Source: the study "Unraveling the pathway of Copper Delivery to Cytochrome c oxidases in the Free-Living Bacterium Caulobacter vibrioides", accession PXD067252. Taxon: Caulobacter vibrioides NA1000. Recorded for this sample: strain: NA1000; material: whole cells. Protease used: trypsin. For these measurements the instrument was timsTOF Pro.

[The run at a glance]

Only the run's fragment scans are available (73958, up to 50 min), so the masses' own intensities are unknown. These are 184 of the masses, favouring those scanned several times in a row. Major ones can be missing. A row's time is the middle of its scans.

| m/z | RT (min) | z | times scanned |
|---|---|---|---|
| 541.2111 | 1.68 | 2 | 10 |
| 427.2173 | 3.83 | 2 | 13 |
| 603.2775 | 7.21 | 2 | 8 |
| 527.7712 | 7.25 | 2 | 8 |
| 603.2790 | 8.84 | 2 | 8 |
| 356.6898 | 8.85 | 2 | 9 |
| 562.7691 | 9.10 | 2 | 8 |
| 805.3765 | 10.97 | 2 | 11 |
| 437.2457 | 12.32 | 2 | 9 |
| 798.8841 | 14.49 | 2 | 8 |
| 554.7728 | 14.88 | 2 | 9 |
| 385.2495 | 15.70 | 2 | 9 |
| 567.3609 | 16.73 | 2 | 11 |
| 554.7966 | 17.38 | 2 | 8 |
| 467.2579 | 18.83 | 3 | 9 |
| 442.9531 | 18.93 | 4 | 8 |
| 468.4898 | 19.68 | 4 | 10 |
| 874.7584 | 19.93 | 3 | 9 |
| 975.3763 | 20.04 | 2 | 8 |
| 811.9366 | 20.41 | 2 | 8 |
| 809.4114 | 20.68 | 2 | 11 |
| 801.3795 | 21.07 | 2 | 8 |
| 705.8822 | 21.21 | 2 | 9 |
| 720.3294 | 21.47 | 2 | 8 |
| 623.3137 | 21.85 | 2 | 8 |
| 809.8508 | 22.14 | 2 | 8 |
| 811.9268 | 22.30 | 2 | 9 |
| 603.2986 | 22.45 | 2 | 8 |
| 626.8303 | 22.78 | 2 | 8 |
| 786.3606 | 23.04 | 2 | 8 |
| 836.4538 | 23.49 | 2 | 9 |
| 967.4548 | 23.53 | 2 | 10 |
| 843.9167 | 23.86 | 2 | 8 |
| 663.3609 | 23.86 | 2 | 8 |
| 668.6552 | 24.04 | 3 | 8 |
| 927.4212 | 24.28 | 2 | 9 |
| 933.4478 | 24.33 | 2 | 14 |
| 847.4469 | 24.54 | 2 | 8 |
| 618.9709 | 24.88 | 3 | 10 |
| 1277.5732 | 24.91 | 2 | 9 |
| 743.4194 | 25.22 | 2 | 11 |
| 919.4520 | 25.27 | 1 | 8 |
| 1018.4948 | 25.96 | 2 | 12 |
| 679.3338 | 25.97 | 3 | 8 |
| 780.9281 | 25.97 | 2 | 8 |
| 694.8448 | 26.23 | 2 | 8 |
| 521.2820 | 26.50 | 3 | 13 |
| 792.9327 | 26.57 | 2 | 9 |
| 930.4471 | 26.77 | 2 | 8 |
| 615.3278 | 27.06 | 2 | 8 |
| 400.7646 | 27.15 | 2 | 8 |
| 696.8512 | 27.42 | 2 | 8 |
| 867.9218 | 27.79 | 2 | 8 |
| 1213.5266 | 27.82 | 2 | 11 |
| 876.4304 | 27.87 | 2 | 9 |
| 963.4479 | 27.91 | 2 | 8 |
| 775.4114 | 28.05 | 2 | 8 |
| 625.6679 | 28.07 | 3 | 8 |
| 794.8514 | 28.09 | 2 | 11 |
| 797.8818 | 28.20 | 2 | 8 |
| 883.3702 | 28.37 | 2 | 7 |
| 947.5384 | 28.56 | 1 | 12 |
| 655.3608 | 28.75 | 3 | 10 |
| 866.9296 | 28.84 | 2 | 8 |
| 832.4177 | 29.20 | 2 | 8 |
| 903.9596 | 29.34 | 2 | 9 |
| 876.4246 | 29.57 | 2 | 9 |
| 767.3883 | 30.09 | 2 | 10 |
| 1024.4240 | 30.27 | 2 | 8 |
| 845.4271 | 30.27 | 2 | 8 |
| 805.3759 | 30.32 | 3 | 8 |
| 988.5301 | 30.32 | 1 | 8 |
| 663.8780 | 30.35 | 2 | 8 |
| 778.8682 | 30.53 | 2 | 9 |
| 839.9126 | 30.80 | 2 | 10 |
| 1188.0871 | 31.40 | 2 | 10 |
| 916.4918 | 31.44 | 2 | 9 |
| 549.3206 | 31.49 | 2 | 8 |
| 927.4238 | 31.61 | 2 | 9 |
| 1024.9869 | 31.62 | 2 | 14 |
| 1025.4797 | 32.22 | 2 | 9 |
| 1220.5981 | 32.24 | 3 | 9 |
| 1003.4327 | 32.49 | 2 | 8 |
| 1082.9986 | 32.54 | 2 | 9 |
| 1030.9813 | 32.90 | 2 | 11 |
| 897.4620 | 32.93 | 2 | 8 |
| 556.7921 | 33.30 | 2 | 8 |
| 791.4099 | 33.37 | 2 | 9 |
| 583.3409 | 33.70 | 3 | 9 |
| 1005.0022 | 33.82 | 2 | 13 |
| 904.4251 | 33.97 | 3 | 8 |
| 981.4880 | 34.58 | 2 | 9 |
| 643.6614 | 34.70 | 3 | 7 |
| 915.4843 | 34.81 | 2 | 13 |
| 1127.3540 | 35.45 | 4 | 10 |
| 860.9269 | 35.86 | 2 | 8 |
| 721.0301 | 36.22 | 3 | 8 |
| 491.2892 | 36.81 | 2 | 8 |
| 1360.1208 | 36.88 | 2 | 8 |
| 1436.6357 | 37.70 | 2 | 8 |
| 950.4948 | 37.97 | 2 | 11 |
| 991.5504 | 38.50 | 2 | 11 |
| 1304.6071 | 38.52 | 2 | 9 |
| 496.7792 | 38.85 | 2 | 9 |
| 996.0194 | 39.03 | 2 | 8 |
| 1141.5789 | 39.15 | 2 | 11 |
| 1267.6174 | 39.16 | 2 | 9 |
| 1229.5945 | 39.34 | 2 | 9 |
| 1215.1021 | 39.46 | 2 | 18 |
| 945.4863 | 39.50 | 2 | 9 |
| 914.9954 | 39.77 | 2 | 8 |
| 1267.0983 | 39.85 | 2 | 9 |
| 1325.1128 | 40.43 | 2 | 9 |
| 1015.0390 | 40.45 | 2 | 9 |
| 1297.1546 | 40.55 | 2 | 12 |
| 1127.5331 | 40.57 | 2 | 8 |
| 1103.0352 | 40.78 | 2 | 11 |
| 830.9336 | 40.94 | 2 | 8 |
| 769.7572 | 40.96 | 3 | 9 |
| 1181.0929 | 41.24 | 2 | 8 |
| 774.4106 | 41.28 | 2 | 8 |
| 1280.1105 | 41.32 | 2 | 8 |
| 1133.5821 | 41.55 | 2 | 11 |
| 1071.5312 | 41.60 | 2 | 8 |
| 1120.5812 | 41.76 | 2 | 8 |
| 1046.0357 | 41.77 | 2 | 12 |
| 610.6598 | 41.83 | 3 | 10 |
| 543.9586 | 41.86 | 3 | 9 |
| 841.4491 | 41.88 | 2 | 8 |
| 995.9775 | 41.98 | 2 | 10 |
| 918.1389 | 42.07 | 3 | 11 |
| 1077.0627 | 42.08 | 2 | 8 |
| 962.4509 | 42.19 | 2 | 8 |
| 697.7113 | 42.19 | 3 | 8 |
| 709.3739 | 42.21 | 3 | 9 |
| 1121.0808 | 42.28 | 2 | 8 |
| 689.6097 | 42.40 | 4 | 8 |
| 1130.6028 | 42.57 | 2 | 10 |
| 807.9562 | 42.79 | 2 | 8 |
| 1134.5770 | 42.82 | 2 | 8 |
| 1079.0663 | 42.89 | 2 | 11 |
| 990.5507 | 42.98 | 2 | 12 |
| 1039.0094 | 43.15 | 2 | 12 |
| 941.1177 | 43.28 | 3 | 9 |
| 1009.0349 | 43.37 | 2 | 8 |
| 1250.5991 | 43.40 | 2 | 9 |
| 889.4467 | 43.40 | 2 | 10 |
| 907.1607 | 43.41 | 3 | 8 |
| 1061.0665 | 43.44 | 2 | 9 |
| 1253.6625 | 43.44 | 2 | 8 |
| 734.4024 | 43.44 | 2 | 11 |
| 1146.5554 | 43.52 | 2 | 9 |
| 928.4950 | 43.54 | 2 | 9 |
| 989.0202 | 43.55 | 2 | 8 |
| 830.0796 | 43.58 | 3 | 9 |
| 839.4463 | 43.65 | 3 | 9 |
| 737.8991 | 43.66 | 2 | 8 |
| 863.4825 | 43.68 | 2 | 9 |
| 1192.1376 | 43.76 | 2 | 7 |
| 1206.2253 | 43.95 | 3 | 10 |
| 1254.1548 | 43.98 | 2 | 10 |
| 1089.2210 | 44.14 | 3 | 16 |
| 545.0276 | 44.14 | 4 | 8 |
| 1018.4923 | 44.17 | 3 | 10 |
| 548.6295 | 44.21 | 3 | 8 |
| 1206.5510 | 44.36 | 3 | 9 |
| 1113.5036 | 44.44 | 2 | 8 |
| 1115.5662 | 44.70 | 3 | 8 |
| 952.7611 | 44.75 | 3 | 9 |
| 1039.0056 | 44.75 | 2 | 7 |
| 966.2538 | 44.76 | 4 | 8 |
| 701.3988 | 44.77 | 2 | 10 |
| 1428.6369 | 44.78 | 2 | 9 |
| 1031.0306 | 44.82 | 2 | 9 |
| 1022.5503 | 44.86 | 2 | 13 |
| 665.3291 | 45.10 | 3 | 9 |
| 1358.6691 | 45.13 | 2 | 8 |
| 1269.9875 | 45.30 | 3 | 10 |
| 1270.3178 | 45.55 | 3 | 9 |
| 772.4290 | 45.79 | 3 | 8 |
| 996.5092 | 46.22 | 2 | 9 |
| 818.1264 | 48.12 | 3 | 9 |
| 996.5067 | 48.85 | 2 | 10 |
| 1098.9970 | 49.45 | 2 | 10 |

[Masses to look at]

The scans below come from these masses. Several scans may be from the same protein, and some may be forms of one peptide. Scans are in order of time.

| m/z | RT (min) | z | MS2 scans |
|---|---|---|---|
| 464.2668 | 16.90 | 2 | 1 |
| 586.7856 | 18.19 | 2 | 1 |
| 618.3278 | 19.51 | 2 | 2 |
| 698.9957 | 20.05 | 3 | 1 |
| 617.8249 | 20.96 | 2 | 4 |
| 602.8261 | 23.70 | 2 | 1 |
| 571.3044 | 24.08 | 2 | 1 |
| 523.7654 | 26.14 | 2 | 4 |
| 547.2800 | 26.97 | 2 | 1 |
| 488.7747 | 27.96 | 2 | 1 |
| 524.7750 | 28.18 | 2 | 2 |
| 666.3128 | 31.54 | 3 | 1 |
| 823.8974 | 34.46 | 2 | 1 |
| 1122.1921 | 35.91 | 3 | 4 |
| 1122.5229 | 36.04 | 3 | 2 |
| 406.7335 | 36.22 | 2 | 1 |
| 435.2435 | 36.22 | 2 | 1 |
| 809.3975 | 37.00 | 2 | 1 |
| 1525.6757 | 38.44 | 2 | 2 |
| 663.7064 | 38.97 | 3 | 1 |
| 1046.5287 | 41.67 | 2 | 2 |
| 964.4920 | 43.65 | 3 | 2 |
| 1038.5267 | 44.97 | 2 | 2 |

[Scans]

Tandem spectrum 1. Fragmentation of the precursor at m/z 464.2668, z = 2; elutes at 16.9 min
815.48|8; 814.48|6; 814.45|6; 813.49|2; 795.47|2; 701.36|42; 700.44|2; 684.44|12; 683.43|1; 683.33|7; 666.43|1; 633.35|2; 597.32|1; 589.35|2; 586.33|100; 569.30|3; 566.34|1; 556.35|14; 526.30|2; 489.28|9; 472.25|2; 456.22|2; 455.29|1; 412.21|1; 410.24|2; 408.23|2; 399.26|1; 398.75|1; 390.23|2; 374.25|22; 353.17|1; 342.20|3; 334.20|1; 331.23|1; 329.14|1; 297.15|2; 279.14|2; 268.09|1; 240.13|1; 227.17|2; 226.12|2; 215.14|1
Top hit: LIDPDKAR [99%]
Assignments:
* 374.25 = y3
* 489.28 = y4
* 586.33 = y5
* 701.36 = y6
* 342.20 = b3
* 472.25 = y4-NH3
* 569.30 = y5-NH3

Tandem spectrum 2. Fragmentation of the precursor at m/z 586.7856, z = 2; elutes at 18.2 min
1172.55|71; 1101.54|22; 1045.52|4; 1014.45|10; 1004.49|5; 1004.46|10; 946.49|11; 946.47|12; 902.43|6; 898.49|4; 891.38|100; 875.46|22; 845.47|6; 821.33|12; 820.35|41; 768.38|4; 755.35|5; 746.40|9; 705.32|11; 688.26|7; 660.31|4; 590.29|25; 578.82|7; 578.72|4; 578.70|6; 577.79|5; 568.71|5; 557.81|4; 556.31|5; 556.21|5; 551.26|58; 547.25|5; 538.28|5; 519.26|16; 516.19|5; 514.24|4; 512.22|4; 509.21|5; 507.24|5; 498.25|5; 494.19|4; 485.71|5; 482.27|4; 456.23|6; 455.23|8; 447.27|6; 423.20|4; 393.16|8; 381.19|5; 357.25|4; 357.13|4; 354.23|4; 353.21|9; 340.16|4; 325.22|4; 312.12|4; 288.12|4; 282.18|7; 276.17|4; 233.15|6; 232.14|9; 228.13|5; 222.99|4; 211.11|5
Top hit: APIADN(deam)ATADGR [90%]
Assignments:
* 232.14 = y2
* 519.26 = y5
* 590.29 = y6
* 705.32 = y7
* 820.35 = y8
* 891.38 = y9
* 1004.46 = y10
* 1101.54 = y11
* 551.26 = y11²⁺
* 282.18 = b3
* 353.21 = b4
* 755.35 = b8
* 1172.55 = p
* 288.12 = internal-N(deam)AT

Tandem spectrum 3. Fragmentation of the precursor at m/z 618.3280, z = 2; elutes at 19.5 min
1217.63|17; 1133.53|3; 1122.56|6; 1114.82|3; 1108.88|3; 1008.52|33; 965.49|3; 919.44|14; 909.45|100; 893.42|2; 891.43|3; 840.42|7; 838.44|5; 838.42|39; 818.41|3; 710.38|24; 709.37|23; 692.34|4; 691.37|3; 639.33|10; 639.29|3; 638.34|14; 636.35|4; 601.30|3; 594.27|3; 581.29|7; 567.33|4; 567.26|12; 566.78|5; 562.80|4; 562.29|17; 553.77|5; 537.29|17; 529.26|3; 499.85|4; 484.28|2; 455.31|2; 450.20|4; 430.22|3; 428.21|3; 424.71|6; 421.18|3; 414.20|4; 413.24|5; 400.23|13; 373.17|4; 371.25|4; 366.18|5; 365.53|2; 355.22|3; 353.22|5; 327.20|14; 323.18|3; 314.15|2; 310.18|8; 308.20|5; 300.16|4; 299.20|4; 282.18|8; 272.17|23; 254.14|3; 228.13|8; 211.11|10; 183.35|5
Top hit: LNVAEATHQPR [99%]
Assignments:
* 272.17 = y2
* 400.23 = y3
* 537.29 = y4
* 638.34 = y5
* 709.37 = y6
* 838.42 = y7
* 909.45 = y8
* 1008.52 = y9
* 1122.56 = y10
* 228.13 = b2
* 327.20 = b3
* 691.37 = y6-H2O
* 692.34 = y6-NH3
* 891.43 = y8-H2O
* 211.11 = b2-NH3
* 310.18 = b3-NH3
* 581.29 = b6-NH3
* 818.41 = b8-H2O
* 299.20 = a3
* 300.16 = internal-VAE
* 373.17 = internal-AEAT

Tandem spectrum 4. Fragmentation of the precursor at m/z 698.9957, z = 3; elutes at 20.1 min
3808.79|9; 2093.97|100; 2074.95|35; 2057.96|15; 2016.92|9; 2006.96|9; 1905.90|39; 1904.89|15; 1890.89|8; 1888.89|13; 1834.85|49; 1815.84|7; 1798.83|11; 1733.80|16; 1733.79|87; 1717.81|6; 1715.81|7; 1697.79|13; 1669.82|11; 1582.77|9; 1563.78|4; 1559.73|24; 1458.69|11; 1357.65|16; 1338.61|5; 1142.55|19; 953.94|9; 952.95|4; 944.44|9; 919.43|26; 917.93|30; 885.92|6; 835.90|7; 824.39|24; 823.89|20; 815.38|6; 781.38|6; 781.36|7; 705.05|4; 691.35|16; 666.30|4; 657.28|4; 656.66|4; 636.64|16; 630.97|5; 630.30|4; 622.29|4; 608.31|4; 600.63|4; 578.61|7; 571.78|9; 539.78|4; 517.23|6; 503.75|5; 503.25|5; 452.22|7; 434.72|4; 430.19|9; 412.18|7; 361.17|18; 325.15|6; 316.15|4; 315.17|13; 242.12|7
Top hit: no confident match
Part of the spectrum fits: STATSSTTSQHHIM(ox)GVYNR, charge 3, m/z 698.66; its peaks: b4 361.17, y3 452.22, y9 1142.55, y11 1357.65, y12 1458.69, y13 1559.73, y15 1733.80, y16 1834.85, y17 1905.90

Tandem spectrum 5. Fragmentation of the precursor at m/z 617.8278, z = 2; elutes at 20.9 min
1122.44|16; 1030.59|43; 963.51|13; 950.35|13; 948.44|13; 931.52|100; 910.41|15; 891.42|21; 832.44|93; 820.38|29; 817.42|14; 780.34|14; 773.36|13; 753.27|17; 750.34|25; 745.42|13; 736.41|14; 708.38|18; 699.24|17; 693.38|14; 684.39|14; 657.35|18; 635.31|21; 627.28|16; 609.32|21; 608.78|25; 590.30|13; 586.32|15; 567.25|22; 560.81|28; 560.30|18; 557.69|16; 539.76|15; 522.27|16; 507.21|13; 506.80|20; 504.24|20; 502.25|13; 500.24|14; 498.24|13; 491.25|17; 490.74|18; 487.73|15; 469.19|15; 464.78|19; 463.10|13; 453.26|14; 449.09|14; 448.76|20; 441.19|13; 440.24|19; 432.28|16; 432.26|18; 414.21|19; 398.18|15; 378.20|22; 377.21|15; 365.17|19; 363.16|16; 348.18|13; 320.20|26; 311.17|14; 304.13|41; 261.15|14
Top hit: GM(ox)VVSQNAIATK [90%]
Assignments:
* 432.28 = y4
* 745.42 = y7
* 832.44 = y8
* 931.52 = y9
* 1030.59 = y10
* 304.13 = b3
* 506.80 = y10-H2O²⁺
* 609.32 = p-NH3²⁺

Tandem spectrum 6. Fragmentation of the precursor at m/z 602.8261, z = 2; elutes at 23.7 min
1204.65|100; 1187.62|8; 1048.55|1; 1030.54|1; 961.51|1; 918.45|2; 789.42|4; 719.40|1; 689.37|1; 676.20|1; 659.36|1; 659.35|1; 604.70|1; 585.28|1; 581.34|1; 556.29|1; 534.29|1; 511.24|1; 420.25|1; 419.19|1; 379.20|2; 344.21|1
Top hit: RSLEGSGVMIR [90%]
Assignments:
* 719.40 = y7
* 961.51 = y9
* 1048.55 = y10
* 1030.54 = b10
* 1204.65 = p

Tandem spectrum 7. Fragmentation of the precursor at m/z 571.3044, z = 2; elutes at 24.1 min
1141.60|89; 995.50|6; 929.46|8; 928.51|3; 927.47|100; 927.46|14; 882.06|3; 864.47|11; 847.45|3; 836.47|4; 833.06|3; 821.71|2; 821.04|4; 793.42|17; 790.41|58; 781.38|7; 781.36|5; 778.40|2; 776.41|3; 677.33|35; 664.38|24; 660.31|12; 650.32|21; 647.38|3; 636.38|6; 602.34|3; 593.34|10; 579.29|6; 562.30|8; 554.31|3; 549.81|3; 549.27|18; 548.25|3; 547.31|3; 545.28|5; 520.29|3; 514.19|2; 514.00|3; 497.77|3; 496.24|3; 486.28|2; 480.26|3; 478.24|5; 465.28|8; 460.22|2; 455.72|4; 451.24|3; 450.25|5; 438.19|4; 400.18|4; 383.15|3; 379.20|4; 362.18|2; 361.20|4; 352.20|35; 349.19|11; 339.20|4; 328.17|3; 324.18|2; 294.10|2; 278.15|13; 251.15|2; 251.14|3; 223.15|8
Top hit: TLHLQAEAMK [99%]
Assignments:
* 278.15 = y2
* 349.19 = y3
* 478.24 = y4
* 549.27 = y5
* 677.33 = y6
* 790.41 = y7
* 927.47 = y8
* 352.20 = b3
* 465.28 = b4
* 593.34 = b5
* 664.38 = b6
* 793.42 = b7
* 864.47 = b8
* 995.50 = b9
* 460.22 = y4-H2O
* 660.31 = y6-NH3
* 455.72 = y8-NH3²⁺
* 324.18 = b6-NH3²⁺
* 847.45 = b8-NH3
* 636.38 = a6
* 836.47 = a8
* 562.30 = p-H2O²⁺
* 1141.60 = p
* 400.18 = internal-QAEA
* 450.25 = internal-HLQA

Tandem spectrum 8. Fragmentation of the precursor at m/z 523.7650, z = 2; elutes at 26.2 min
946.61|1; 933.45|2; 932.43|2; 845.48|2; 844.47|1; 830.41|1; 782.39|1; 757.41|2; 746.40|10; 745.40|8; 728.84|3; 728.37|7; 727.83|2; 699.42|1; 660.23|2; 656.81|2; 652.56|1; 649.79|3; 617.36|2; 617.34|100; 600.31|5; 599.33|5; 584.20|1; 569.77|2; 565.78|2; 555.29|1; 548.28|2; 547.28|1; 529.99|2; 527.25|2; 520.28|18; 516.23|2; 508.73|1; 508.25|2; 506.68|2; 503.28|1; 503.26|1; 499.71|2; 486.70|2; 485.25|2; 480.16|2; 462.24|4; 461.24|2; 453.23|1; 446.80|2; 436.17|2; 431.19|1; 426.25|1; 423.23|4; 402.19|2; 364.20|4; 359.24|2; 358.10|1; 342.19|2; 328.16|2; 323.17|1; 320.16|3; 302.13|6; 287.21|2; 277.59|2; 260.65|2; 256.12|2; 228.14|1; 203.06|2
Top hit: SDVQPPFTR [99%]
Assignments:
* 423.23 = y3
* 520.28 = y4
* 260.65 = y4²⁺
* 617.34 = y5
* 745.40 = y6
* 844.47 = y7
* 203.06 = b2
* 302.13 = b3
* 527.25 = b5
* 503.26 = y4-NH3
* 599.33 = y5-H2O
* 600.31 = y5-NH3
* 728.37 = y6-NH3
* 364.20 = y6-H2O²⁺
* 228.14 = internal-VQ
* 323.17 = internal-QPP
* 845.48 = y7 isotope

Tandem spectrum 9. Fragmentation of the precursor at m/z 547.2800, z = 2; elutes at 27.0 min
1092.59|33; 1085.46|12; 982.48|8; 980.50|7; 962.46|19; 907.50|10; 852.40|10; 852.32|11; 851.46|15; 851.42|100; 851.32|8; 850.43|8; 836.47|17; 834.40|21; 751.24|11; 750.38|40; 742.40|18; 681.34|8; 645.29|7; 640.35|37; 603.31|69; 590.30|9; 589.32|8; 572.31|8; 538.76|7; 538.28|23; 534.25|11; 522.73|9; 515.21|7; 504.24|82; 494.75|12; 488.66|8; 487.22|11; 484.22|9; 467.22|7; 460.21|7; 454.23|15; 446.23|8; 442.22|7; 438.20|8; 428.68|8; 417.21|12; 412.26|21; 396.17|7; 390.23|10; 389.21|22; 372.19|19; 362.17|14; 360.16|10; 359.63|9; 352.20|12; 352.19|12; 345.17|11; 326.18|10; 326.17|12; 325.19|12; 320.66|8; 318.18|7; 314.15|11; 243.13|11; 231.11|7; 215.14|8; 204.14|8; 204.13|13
Top hit: LETFVDANGK [99%]
Assignments:
* 204.13 = y2
* 318.18 = y3
* 504.24 = y5
* 603.31 = y6
* 750.38 = y7
* 851.42 = y8
* 243.13 = b2
* 372.19 = y4-NH3
* 487.22 = y5-NH3
* 834.40 = y8-NH3
* 417.21 = y8-H2O²⁺
* 962.46 = y9-H2O
* 326.17 = b3-H2O
* 572.31 = b5-H2O
* 215.14 = a2
* 538.28 = p-H2O²⁺
* 538.76 = p-NH3²⁺
* 362.17 = internal-FVD

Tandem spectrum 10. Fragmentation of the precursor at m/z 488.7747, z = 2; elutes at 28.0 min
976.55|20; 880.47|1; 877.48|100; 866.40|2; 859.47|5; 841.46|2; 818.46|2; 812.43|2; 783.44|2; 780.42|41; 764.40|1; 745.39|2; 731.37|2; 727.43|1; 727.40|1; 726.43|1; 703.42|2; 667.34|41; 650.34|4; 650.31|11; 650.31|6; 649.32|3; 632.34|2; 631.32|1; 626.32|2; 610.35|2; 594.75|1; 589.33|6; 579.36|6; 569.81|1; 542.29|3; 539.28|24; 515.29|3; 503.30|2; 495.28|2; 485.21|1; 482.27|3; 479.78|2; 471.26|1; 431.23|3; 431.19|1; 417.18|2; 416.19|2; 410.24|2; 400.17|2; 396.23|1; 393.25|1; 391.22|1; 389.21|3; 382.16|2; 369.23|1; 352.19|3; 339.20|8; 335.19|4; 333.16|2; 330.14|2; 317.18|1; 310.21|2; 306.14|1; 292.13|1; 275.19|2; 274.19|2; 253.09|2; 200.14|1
Top hit: VPLQGFTSK [99%]
Assignments:
* 335.19 = y3
* 482.27 = y4
* 539.28 = y5
* 667.34 = y6
* 780.42 = y7
* 877.48 = y8
* 310.21 = b3
* 495.28 = b5
* 317.18 = y3-H2O
* 649.32 = y6-H2O
* 650.31 = y6-NH3
* 859.47 = y8-H2O
* 812.43 = b8-H2O
* 479.78 = p-H2O²⁺
* 976.55 = p
* 333.16 = internal-QGF
* 339.20 = internal-PLQ
* 396.23 = internal-PLQG

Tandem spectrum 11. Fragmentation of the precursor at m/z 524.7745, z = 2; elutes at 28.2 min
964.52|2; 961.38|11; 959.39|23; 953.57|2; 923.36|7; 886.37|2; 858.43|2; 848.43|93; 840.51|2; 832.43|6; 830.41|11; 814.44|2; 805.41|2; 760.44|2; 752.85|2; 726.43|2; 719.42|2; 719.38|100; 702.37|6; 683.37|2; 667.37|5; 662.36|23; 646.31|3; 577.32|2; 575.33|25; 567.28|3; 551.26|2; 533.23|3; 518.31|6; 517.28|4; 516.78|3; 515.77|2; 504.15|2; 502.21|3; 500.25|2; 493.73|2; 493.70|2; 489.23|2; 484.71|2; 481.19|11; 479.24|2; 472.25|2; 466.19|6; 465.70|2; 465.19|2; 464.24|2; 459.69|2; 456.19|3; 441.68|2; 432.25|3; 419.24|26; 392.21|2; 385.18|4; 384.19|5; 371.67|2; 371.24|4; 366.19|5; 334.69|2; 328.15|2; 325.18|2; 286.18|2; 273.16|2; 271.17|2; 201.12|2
Top hit: SLEGSGVMIR [99%]
Assignments:
* 419.24 = y3
* 518.31 = y4
* 575.33 = y5
* 662.36 = y6
* 719.38 = y7
* 848.43 = y8
* 201.12 = b2
* 271.17 = y2-NH3
* 830.41 = y8-H2O
* 515.77 = p-H2O²⁺

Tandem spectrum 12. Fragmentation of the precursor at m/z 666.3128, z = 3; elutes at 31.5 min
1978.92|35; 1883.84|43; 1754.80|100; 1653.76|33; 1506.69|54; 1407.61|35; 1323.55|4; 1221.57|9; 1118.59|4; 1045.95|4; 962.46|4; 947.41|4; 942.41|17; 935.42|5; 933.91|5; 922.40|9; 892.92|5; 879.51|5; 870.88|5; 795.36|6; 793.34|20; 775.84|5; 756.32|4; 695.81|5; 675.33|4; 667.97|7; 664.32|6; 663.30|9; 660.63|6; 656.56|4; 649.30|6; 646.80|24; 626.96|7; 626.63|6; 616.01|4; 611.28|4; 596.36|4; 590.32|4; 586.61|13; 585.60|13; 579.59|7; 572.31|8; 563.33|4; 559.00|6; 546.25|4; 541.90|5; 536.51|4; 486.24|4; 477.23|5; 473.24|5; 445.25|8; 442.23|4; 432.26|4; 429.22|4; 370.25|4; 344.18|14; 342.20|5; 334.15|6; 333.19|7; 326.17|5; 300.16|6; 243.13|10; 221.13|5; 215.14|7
Relative to scan 9, this peptide measures about 903.37 Da heavier. Recurring here: that scan's b2. Shifted by that mass: scan 9's y3 to 1221.57 (y11 here), y5 to 1407.61 (y13 here), y6 to 1506.69 (y14 here), y7 to 1653.76 (y15 here), y8 to 1754.80 (y16 here).
Top hit: LETFVDANGKEMDDVASR [99%]
Assignments:
* 333.19 = y3
* 432.26 = y4
* 793.34 = y7
* 922.40 = y8
* 1221.57 = y11
* 611.28 = y11²⁺
* 646.80 = y12²⁺
* 1407.61 = y13
* 1506.69 = y14
* 1653.76 = y15
* 1754.80 = y16
* 585.60 = y16³⁺
* 1883.84 = y17
* 942.41 = y17²⁺
* 243.13 = b2
* 344.18 = b3
* 590.32 = b5
* 695.81 = y13-NH3²⁺
* 933.91 = y17-NH3²⁺
* 326.17 = b3-H2O
* 473.24 = b4-H2O
* 572.31 = b5-H2O
* 215.14 = a2
* 660.63 = p-NH3³⁺

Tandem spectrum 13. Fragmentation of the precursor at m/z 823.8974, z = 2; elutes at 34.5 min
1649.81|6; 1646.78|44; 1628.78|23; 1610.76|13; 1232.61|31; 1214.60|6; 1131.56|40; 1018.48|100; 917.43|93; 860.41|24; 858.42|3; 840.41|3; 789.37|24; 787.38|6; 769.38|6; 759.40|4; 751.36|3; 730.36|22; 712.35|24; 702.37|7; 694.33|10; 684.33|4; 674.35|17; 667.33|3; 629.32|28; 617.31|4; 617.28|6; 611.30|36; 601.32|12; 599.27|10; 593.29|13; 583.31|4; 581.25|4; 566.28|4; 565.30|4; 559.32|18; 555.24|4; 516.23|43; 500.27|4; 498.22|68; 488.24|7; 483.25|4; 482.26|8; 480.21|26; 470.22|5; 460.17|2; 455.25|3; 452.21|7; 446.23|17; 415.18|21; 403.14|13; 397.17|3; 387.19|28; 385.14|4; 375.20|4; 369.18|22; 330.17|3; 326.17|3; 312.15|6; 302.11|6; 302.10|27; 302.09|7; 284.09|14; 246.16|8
Top hit: EGDITLTGADDIAEAR [99%]
Assignments:
* 246.16 = y2
* 375.20 = y3
* 446.23 = y4
* 559.32 = y5
* 674.35 = y6
* 789.37 = y7
* 860.41 = y8
* 917.43 = y9
* 1018.48 = y10
* 1131.56 = y11
* 566.28 = y11²⁺
* 1232.61 = y12
* 302.10 = b3
* 415.18 = b4
* 516.23 = b5
* 629.32 = b6
* 730.36 = b7
* 787.38 = b8
* 858.42 = b9
* 1214.60 = y12-H2O
* 284.09 = b3-H2O
* 397.17 = b4-H2O
* 498.22 = b5-H2O
* 611.30 = b6-H2O
* 712.35 = b7-H2O
* 769.38 = b8-H2O
* 840.41 = b9-H2O
* 387.19 = a4
* 488.24 = a5
* 601.32 = a6
* 702.37 = a7
* 1646.78 = p

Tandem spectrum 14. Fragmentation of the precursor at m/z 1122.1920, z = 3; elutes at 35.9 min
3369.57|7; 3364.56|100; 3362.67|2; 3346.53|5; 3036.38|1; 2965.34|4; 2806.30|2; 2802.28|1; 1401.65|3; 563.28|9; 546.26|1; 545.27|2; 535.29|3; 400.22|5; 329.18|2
Top hit: TLNAYPQTTIDVVGHADSSGPDDYNQTLSER [60%]
Assignments:
* 2802.28 = y26
* 1401.65 = y26²⁺
* 2965.34 = y27
* 3036.38 = y28
* 329.18 = b3
* 400.22 = b4
* 563.28 = b5
* 545.27 = b5-H2O
* 546.26 = b5-NH3
* 535.29 = a5
* 3364.56 = p

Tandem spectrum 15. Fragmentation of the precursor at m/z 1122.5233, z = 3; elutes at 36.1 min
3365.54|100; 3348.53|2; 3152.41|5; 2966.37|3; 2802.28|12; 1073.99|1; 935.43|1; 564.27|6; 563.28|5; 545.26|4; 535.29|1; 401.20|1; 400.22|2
Top hit: TLNAYPQTTIDVVGHADSSGPDDYNQTLSER selected as M+1 [60%]
Assignments:
* 1073.99 = y20²⁺
* 2802.28 = y26
* 400.22 = b4
* 563.28 = b5
* 545.26 = b5-H2O
* 535.29 = a5

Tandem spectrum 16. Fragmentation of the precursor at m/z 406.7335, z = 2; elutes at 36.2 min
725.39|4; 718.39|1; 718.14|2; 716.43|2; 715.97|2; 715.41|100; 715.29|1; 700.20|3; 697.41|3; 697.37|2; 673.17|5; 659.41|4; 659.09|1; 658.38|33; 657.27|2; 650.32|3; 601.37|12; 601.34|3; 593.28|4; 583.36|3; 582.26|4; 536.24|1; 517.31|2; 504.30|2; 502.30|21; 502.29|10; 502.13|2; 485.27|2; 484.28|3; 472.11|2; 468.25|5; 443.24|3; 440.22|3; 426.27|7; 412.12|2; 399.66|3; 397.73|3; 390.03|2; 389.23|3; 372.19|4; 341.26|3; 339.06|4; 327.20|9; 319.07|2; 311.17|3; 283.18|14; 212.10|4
Top hit: PGGVLVDR [95%]
Assignments:
* 502.30 = y4
* 601.37 = y5
* 658.38 = y6
* 715.41 = y7
* 212.10 = b3
* 311.17 = b4
* 372.19 = y3-NH3
* 484.28 = y4-H2O
* 485.27 = y4-NH3
* 583.36 = y5-H2O
* 697.41 = y7-H2O
* 283.18 = a4
* 397.73 = p-H2O²⁺
* 327.20 = internal-GGVL

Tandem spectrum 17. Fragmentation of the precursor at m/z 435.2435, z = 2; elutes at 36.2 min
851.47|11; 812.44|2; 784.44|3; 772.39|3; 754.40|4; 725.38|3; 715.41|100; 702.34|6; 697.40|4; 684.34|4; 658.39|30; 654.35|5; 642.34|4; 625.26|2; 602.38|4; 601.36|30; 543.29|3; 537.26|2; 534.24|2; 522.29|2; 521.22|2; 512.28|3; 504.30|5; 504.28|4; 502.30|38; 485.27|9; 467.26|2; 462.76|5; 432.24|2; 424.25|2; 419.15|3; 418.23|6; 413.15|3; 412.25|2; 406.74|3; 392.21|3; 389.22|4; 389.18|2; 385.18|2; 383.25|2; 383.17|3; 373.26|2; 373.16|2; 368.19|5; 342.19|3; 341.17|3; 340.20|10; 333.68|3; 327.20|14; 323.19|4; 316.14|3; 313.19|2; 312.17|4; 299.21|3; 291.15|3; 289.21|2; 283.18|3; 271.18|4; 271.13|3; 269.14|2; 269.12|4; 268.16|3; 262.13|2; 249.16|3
Against scan 16, this peptide measures about 57.02 Da heavier. Recurring here: that scan's y4, y5, y6 and y7. Moved by the same mass: scan 16's b3 to 269.12 (b4 here), b4 to 368.19 (b5 here).
Top hit: GPGGVLVDR [99%]
Assignments:
* 389.22 = y3
* 502.30 = y4
* 601.36 = y5
* 658.39 = y6
* 715.41 = y7
* 406.74 = y8²⁺
* 269.12 = b4
* 368.19 = b5
* 485.27 = y4-NH3
* 697.40 = y7-H2O
* 340.20 = a5
* 327.20 = internal-GGVL
* 424.25 = internal-PGGVL

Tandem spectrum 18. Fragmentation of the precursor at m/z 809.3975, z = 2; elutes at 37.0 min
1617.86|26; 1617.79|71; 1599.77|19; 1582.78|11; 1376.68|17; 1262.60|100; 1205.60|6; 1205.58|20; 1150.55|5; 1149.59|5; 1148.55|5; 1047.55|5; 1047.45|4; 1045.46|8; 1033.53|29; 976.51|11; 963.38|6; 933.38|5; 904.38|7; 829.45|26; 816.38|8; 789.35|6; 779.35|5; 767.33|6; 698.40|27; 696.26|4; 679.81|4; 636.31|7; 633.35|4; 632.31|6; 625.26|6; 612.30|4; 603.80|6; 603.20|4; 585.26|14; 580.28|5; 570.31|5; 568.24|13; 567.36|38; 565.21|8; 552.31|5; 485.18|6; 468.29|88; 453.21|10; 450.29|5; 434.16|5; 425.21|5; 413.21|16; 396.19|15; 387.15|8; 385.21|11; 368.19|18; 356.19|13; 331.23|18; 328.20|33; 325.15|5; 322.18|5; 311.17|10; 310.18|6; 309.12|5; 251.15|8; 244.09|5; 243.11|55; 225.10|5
Top hit: AGNIGGDGFMMVHLAK [99%]
Assignments:
* 331.23 = y3
* 468.29 = y4
* 567.36 = y5
* 698.40 = y6
* 829.45 = y7
* 976.51 = y8
* 1033.53 = y9
* 1148.55 = y10
* 1205.58 = y11
* 1262.60 = y12
* 243.11 = b3
* 356.19 = b4
* 413.21 = b5
* 585.26 = b7
* 789.35 = b9
* 225.10 = b3-H2O
* 396.19 = b5-NH3
* 453.21 = b6-NH3
* 568.24 = b7-NH3
* 625.26 = b8-NH3
* 328.20 = a4
* 1617.79 = p

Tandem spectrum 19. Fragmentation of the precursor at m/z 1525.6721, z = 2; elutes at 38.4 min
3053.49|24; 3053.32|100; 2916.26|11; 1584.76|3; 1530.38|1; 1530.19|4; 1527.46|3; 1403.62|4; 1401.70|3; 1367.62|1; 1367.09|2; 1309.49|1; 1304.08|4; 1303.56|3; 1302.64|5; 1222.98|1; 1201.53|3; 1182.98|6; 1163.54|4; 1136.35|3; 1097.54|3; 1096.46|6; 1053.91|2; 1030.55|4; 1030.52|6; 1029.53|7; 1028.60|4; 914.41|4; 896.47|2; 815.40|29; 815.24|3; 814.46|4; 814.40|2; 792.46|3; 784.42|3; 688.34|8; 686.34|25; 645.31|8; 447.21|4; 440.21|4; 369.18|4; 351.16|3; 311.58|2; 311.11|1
Top hit: no confident match

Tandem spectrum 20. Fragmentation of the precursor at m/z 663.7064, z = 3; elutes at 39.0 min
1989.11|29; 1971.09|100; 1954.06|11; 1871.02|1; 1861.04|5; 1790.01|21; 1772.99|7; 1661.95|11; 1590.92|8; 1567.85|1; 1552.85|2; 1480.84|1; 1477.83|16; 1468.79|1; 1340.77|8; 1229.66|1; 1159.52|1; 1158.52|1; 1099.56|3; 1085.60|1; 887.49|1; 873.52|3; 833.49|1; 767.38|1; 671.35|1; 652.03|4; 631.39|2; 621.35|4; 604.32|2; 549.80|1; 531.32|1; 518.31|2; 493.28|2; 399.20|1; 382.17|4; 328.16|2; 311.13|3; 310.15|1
Top hit: QAQALHVRPDLEIVMLR [99%]
Assignments:
* 518.31 = y4
* 631.39 = y5
* 873.52 = y7
* 1085.60 = y9
* 621.35 = y10²⁺
* 1340.77 = y11
* 1477.83 = y12
* 1590.92 = y13
* 1661.95 = y14
* 1790.01 = y15
* 1861.04 = y16
* 328.16 = b3
* 399.20 = b4
* 1772.99 = y15-NH3
* 310.15 = b3-H2O
* 311.13 = b3-NH3
* 382.17 = b4-NH3
* 887.49 = b8-NH3
* 1099.56 = b10-NH3
* 671.35 = b12-NH3²⁺
* 1552.85 = b14-H2O
* 1989.11 = p

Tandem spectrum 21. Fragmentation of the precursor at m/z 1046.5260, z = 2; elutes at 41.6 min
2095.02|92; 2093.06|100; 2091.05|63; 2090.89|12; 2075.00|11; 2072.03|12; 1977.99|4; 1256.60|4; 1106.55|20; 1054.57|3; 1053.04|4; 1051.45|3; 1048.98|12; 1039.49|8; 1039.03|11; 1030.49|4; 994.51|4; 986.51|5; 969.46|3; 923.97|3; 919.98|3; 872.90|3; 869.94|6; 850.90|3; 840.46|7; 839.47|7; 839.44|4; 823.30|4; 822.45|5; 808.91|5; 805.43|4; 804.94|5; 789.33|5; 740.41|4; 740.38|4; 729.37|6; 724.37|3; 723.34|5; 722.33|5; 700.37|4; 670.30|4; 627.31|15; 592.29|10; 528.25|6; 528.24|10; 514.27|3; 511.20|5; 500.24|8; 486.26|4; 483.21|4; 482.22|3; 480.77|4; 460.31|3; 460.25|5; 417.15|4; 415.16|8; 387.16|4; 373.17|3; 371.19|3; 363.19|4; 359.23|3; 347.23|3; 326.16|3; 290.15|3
Top hit: NGDQIVLVM(ox)PSDVTFAVDR [99%]
Assignments:
* 290.15 = y2
* 460.25 = y4
* 1106.55 = y10
* 839.44 = y15²⁺
* 1977.99 = y18
* 415.16 = b4
* 528.24 = b5
* 627.31 = b6
* 740.38 = b7
* 839.47 = b8
* 986.51 = b9
* 724.37 = y13-H2O²⁺
* 969.46 = b9-NH3
* 387.16 = a4

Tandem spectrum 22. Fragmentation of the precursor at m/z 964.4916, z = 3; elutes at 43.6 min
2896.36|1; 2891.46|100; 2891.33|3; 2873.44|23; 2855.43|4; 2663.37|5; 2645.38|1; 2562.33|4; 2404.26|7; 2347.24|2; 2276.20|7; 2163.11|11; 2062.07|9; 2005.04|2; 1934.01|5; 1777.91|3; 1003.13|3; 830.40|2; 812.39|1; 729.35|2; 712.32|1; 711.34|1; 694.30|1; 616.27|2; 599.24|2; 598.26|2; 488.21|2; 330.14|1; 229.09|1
Top hit: NNTGTGALTGAGVGAVLGYLTNTNKGEQGR [90%]
Assignments:
* 1777.91 = y17
* 1934.01 = y19
* 2005.04 = y20
* 2062.07 = y21
* 2163.11 = y22
* 2276.20 = y23
* 2347.24 = y24
* 2404.26 = y25
* 2562.33 = y27
* 2663.37 = y28
* 229.09 = b2
* 330.14 = b3
* 488.21 = b5
* 616.27 = b7
* 729.35 = b8
* 830.40 = b9
* 2645.38 = y28-H2O
* 598.26 = b7-H2O
* 599.24 = b7-NH3
* 711.34 = b8-H2O
* 712.32 = b8-NH3
* 812.39 = b9-H2O
* 2891.46 = p

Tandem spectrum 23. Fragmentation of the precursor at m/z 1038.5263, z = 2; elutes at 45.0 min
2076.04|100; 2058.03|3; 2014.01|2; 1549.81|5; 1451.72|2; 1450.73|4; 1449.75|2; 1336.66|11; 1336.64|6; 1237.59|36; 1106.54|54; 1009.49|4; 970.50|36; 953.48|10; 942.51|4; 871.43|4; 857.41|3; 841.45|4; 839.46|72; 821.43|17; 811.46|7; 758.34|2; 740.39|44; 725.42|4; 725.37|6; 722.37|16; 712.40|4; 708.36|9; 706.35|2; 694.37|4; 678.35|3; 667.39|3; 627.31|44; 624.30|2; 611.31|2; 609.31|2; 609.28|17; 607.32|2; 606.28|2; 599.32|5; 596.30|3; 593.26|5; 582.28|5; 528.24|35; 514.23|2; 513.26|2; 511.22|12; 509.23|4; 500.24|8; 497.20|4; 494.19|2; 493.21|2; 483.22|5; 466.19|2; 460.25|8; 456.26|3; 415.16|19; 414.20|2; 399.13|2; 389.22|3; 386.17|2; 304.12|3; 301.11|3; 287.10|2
Relative to scan 21, this peptide measures about 16.00 Da lighter. The peaks in common include scan 21's b4, b5, b6, b7, b8, y4 and y10. Moved by the same mass: scan 21's b9 to 970.50.
Top hit: NGDQIVLVMPSDVTFAVDR [99%]
Assignments:
* 389.22 = y3
* 460.25 = y4
* 607.32 = y5
* 708.36 = y6
* 1009.49 = y9
* 1106.54 = y10
* 1237.59 = y11
* 1336.66 = y12
* 1449.75 = y13
* 725.37 = y13²⁺
* 287.10 = b3
* 415.16 = b4
* 528.24 = b5
* 627.31 = b6
* 740.39 = b7
* 839.46 = b8
* 970.50 = b9
* 511.22 = b5-NH3
* 953.48 = b9-NH3
* 1451.72 = b14-H2O
* 500.24 = a5
* 599.32 = a6
* 712.40 = a7
* 811.46 = a8
* 942.51 = a9
* 2076.04 = p
* 301.11 = internal-GDQ
* 414.20 = internal-GDQI

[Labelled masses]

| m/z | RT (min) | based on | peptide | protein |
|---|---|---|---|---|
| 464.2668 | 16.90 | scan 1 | LIDPDKAR | Glutathione hydrolase proenzyme (A0A0H3C5B7) |
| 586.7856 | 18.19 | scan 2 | APIADN(deam)ATADGR | Outer membrane protein (A0A0H3C5D4) |
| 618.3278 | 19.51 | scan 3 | LNVAEATHQPR | Glutathione hydrolase proenzyme (A0A0H3C5B7) |
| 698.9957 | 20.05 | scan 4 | not assigned | - |
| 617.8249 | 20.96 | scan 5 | GM(ox)VVSQNAIATK | Glutathione hydrolase proenzyme (A0A0H3C5B7) |
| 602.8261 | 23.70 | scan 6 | RSLEGSGVMIR | Outer membrane protein (A0A0H3C5D4) |
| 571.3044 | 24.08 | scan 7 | TLHLQAEAMK | Glutathione hydrolase proenzyme (A0A0H3C5B7) |
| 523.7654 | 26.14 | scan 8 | SDVQPPFTR | Outer membrane protein (A0A0H3C5D4) |
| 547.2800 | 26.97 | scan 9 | LETFVDANGK | Glutathione hydrolase proenzyme (A0A0H3C5B7) |
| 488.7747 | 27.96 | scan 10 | VPLQGFTSK | Glutathione hydrolase proenzyme (A0A0H3C5B7) |
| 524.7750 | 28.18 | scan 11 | SLEGSGVMIR | Outer membrane protein (A0A0H3C5D4) |
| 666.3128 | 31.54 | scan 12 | LETFVDANGKEMDDVASR | Glutathione hydrolase proenzyme (A0A0H3C5B7) |
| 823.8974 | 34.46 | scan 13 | EGDITLTGADDIAEAR | hemC |
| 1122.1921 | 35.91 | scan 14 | TLNAYPQTTIDVVGHADSSGPDDYNQTLSER (uncertain) | Outer membrane protein (A0A0H3C5D4), if the peptide is right |
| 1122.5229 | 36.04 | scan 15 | TLNAYPQTTIDVVGHADSSGPDDYNQTLSER selected as M+1 (uncertain) | Outer membrane protein (A0A0H3C5D4), if the peptide is right |
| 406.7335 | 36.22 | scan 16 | PGGVLVDR | Outer membrane protein (A0A0H3C5D4) |
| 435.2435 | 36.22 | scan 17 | GPGGVLVDR | Outer membrane protein (A0A0H3C5D4) |
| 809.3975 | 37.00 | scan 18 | AGNIGGDGFMMVHLAK | Glutathione hydrolase proenzyme (A0A0H3C5B7) |
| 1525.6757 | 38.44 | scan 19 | not assigned | - |
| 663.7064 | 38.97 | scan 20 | QAQALHVRPDLEIVMLR | hemC |
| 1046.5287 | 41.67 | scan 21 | NGDQIVLVM(ox)PSDVTFAVDR | Outer membrane protein (A0A0H3C5D4) |
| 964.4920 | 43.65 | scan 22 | NNTGTGALTGAGVGAVLGYLTNTNKGEQGR | Outer membrane protein (A0A0H3C5D4) |
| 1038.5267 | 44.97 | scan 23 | NGDQIVLVMPSDVTFAVDR | Outer membrane protein (A0A0H3C5D4) |

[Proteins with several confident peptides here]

- Scans 1, 3, 5, 7, 9, 10, 12 and 18: 8 peptides of Glutathione hydrolase proenzyme (CCNA_01035, A0A0H3C5B7). These scans cover residues 100-111, 141-156, 175-192, 374-383, 401-409, 418-425 and 555-565 of its 630 residues.
- Scans 2, 6, 8, 11, 16, 17, 21, 22 and 23: 8 peptides of Outer membrane protein (CCNA_00201, A0A0H3C5D4). These scans cover residues 36-65, 95-105, 107-134, 183-191 and 201-212 of its 226 residues. Scans 14 and 15 may belong here too.
- Scans 13 and 20: 2 peptides of Porphobilinogen deaminase (hemC, B8GXG1). These scans cover residues 144-160 and 285-300 of its 322 residues.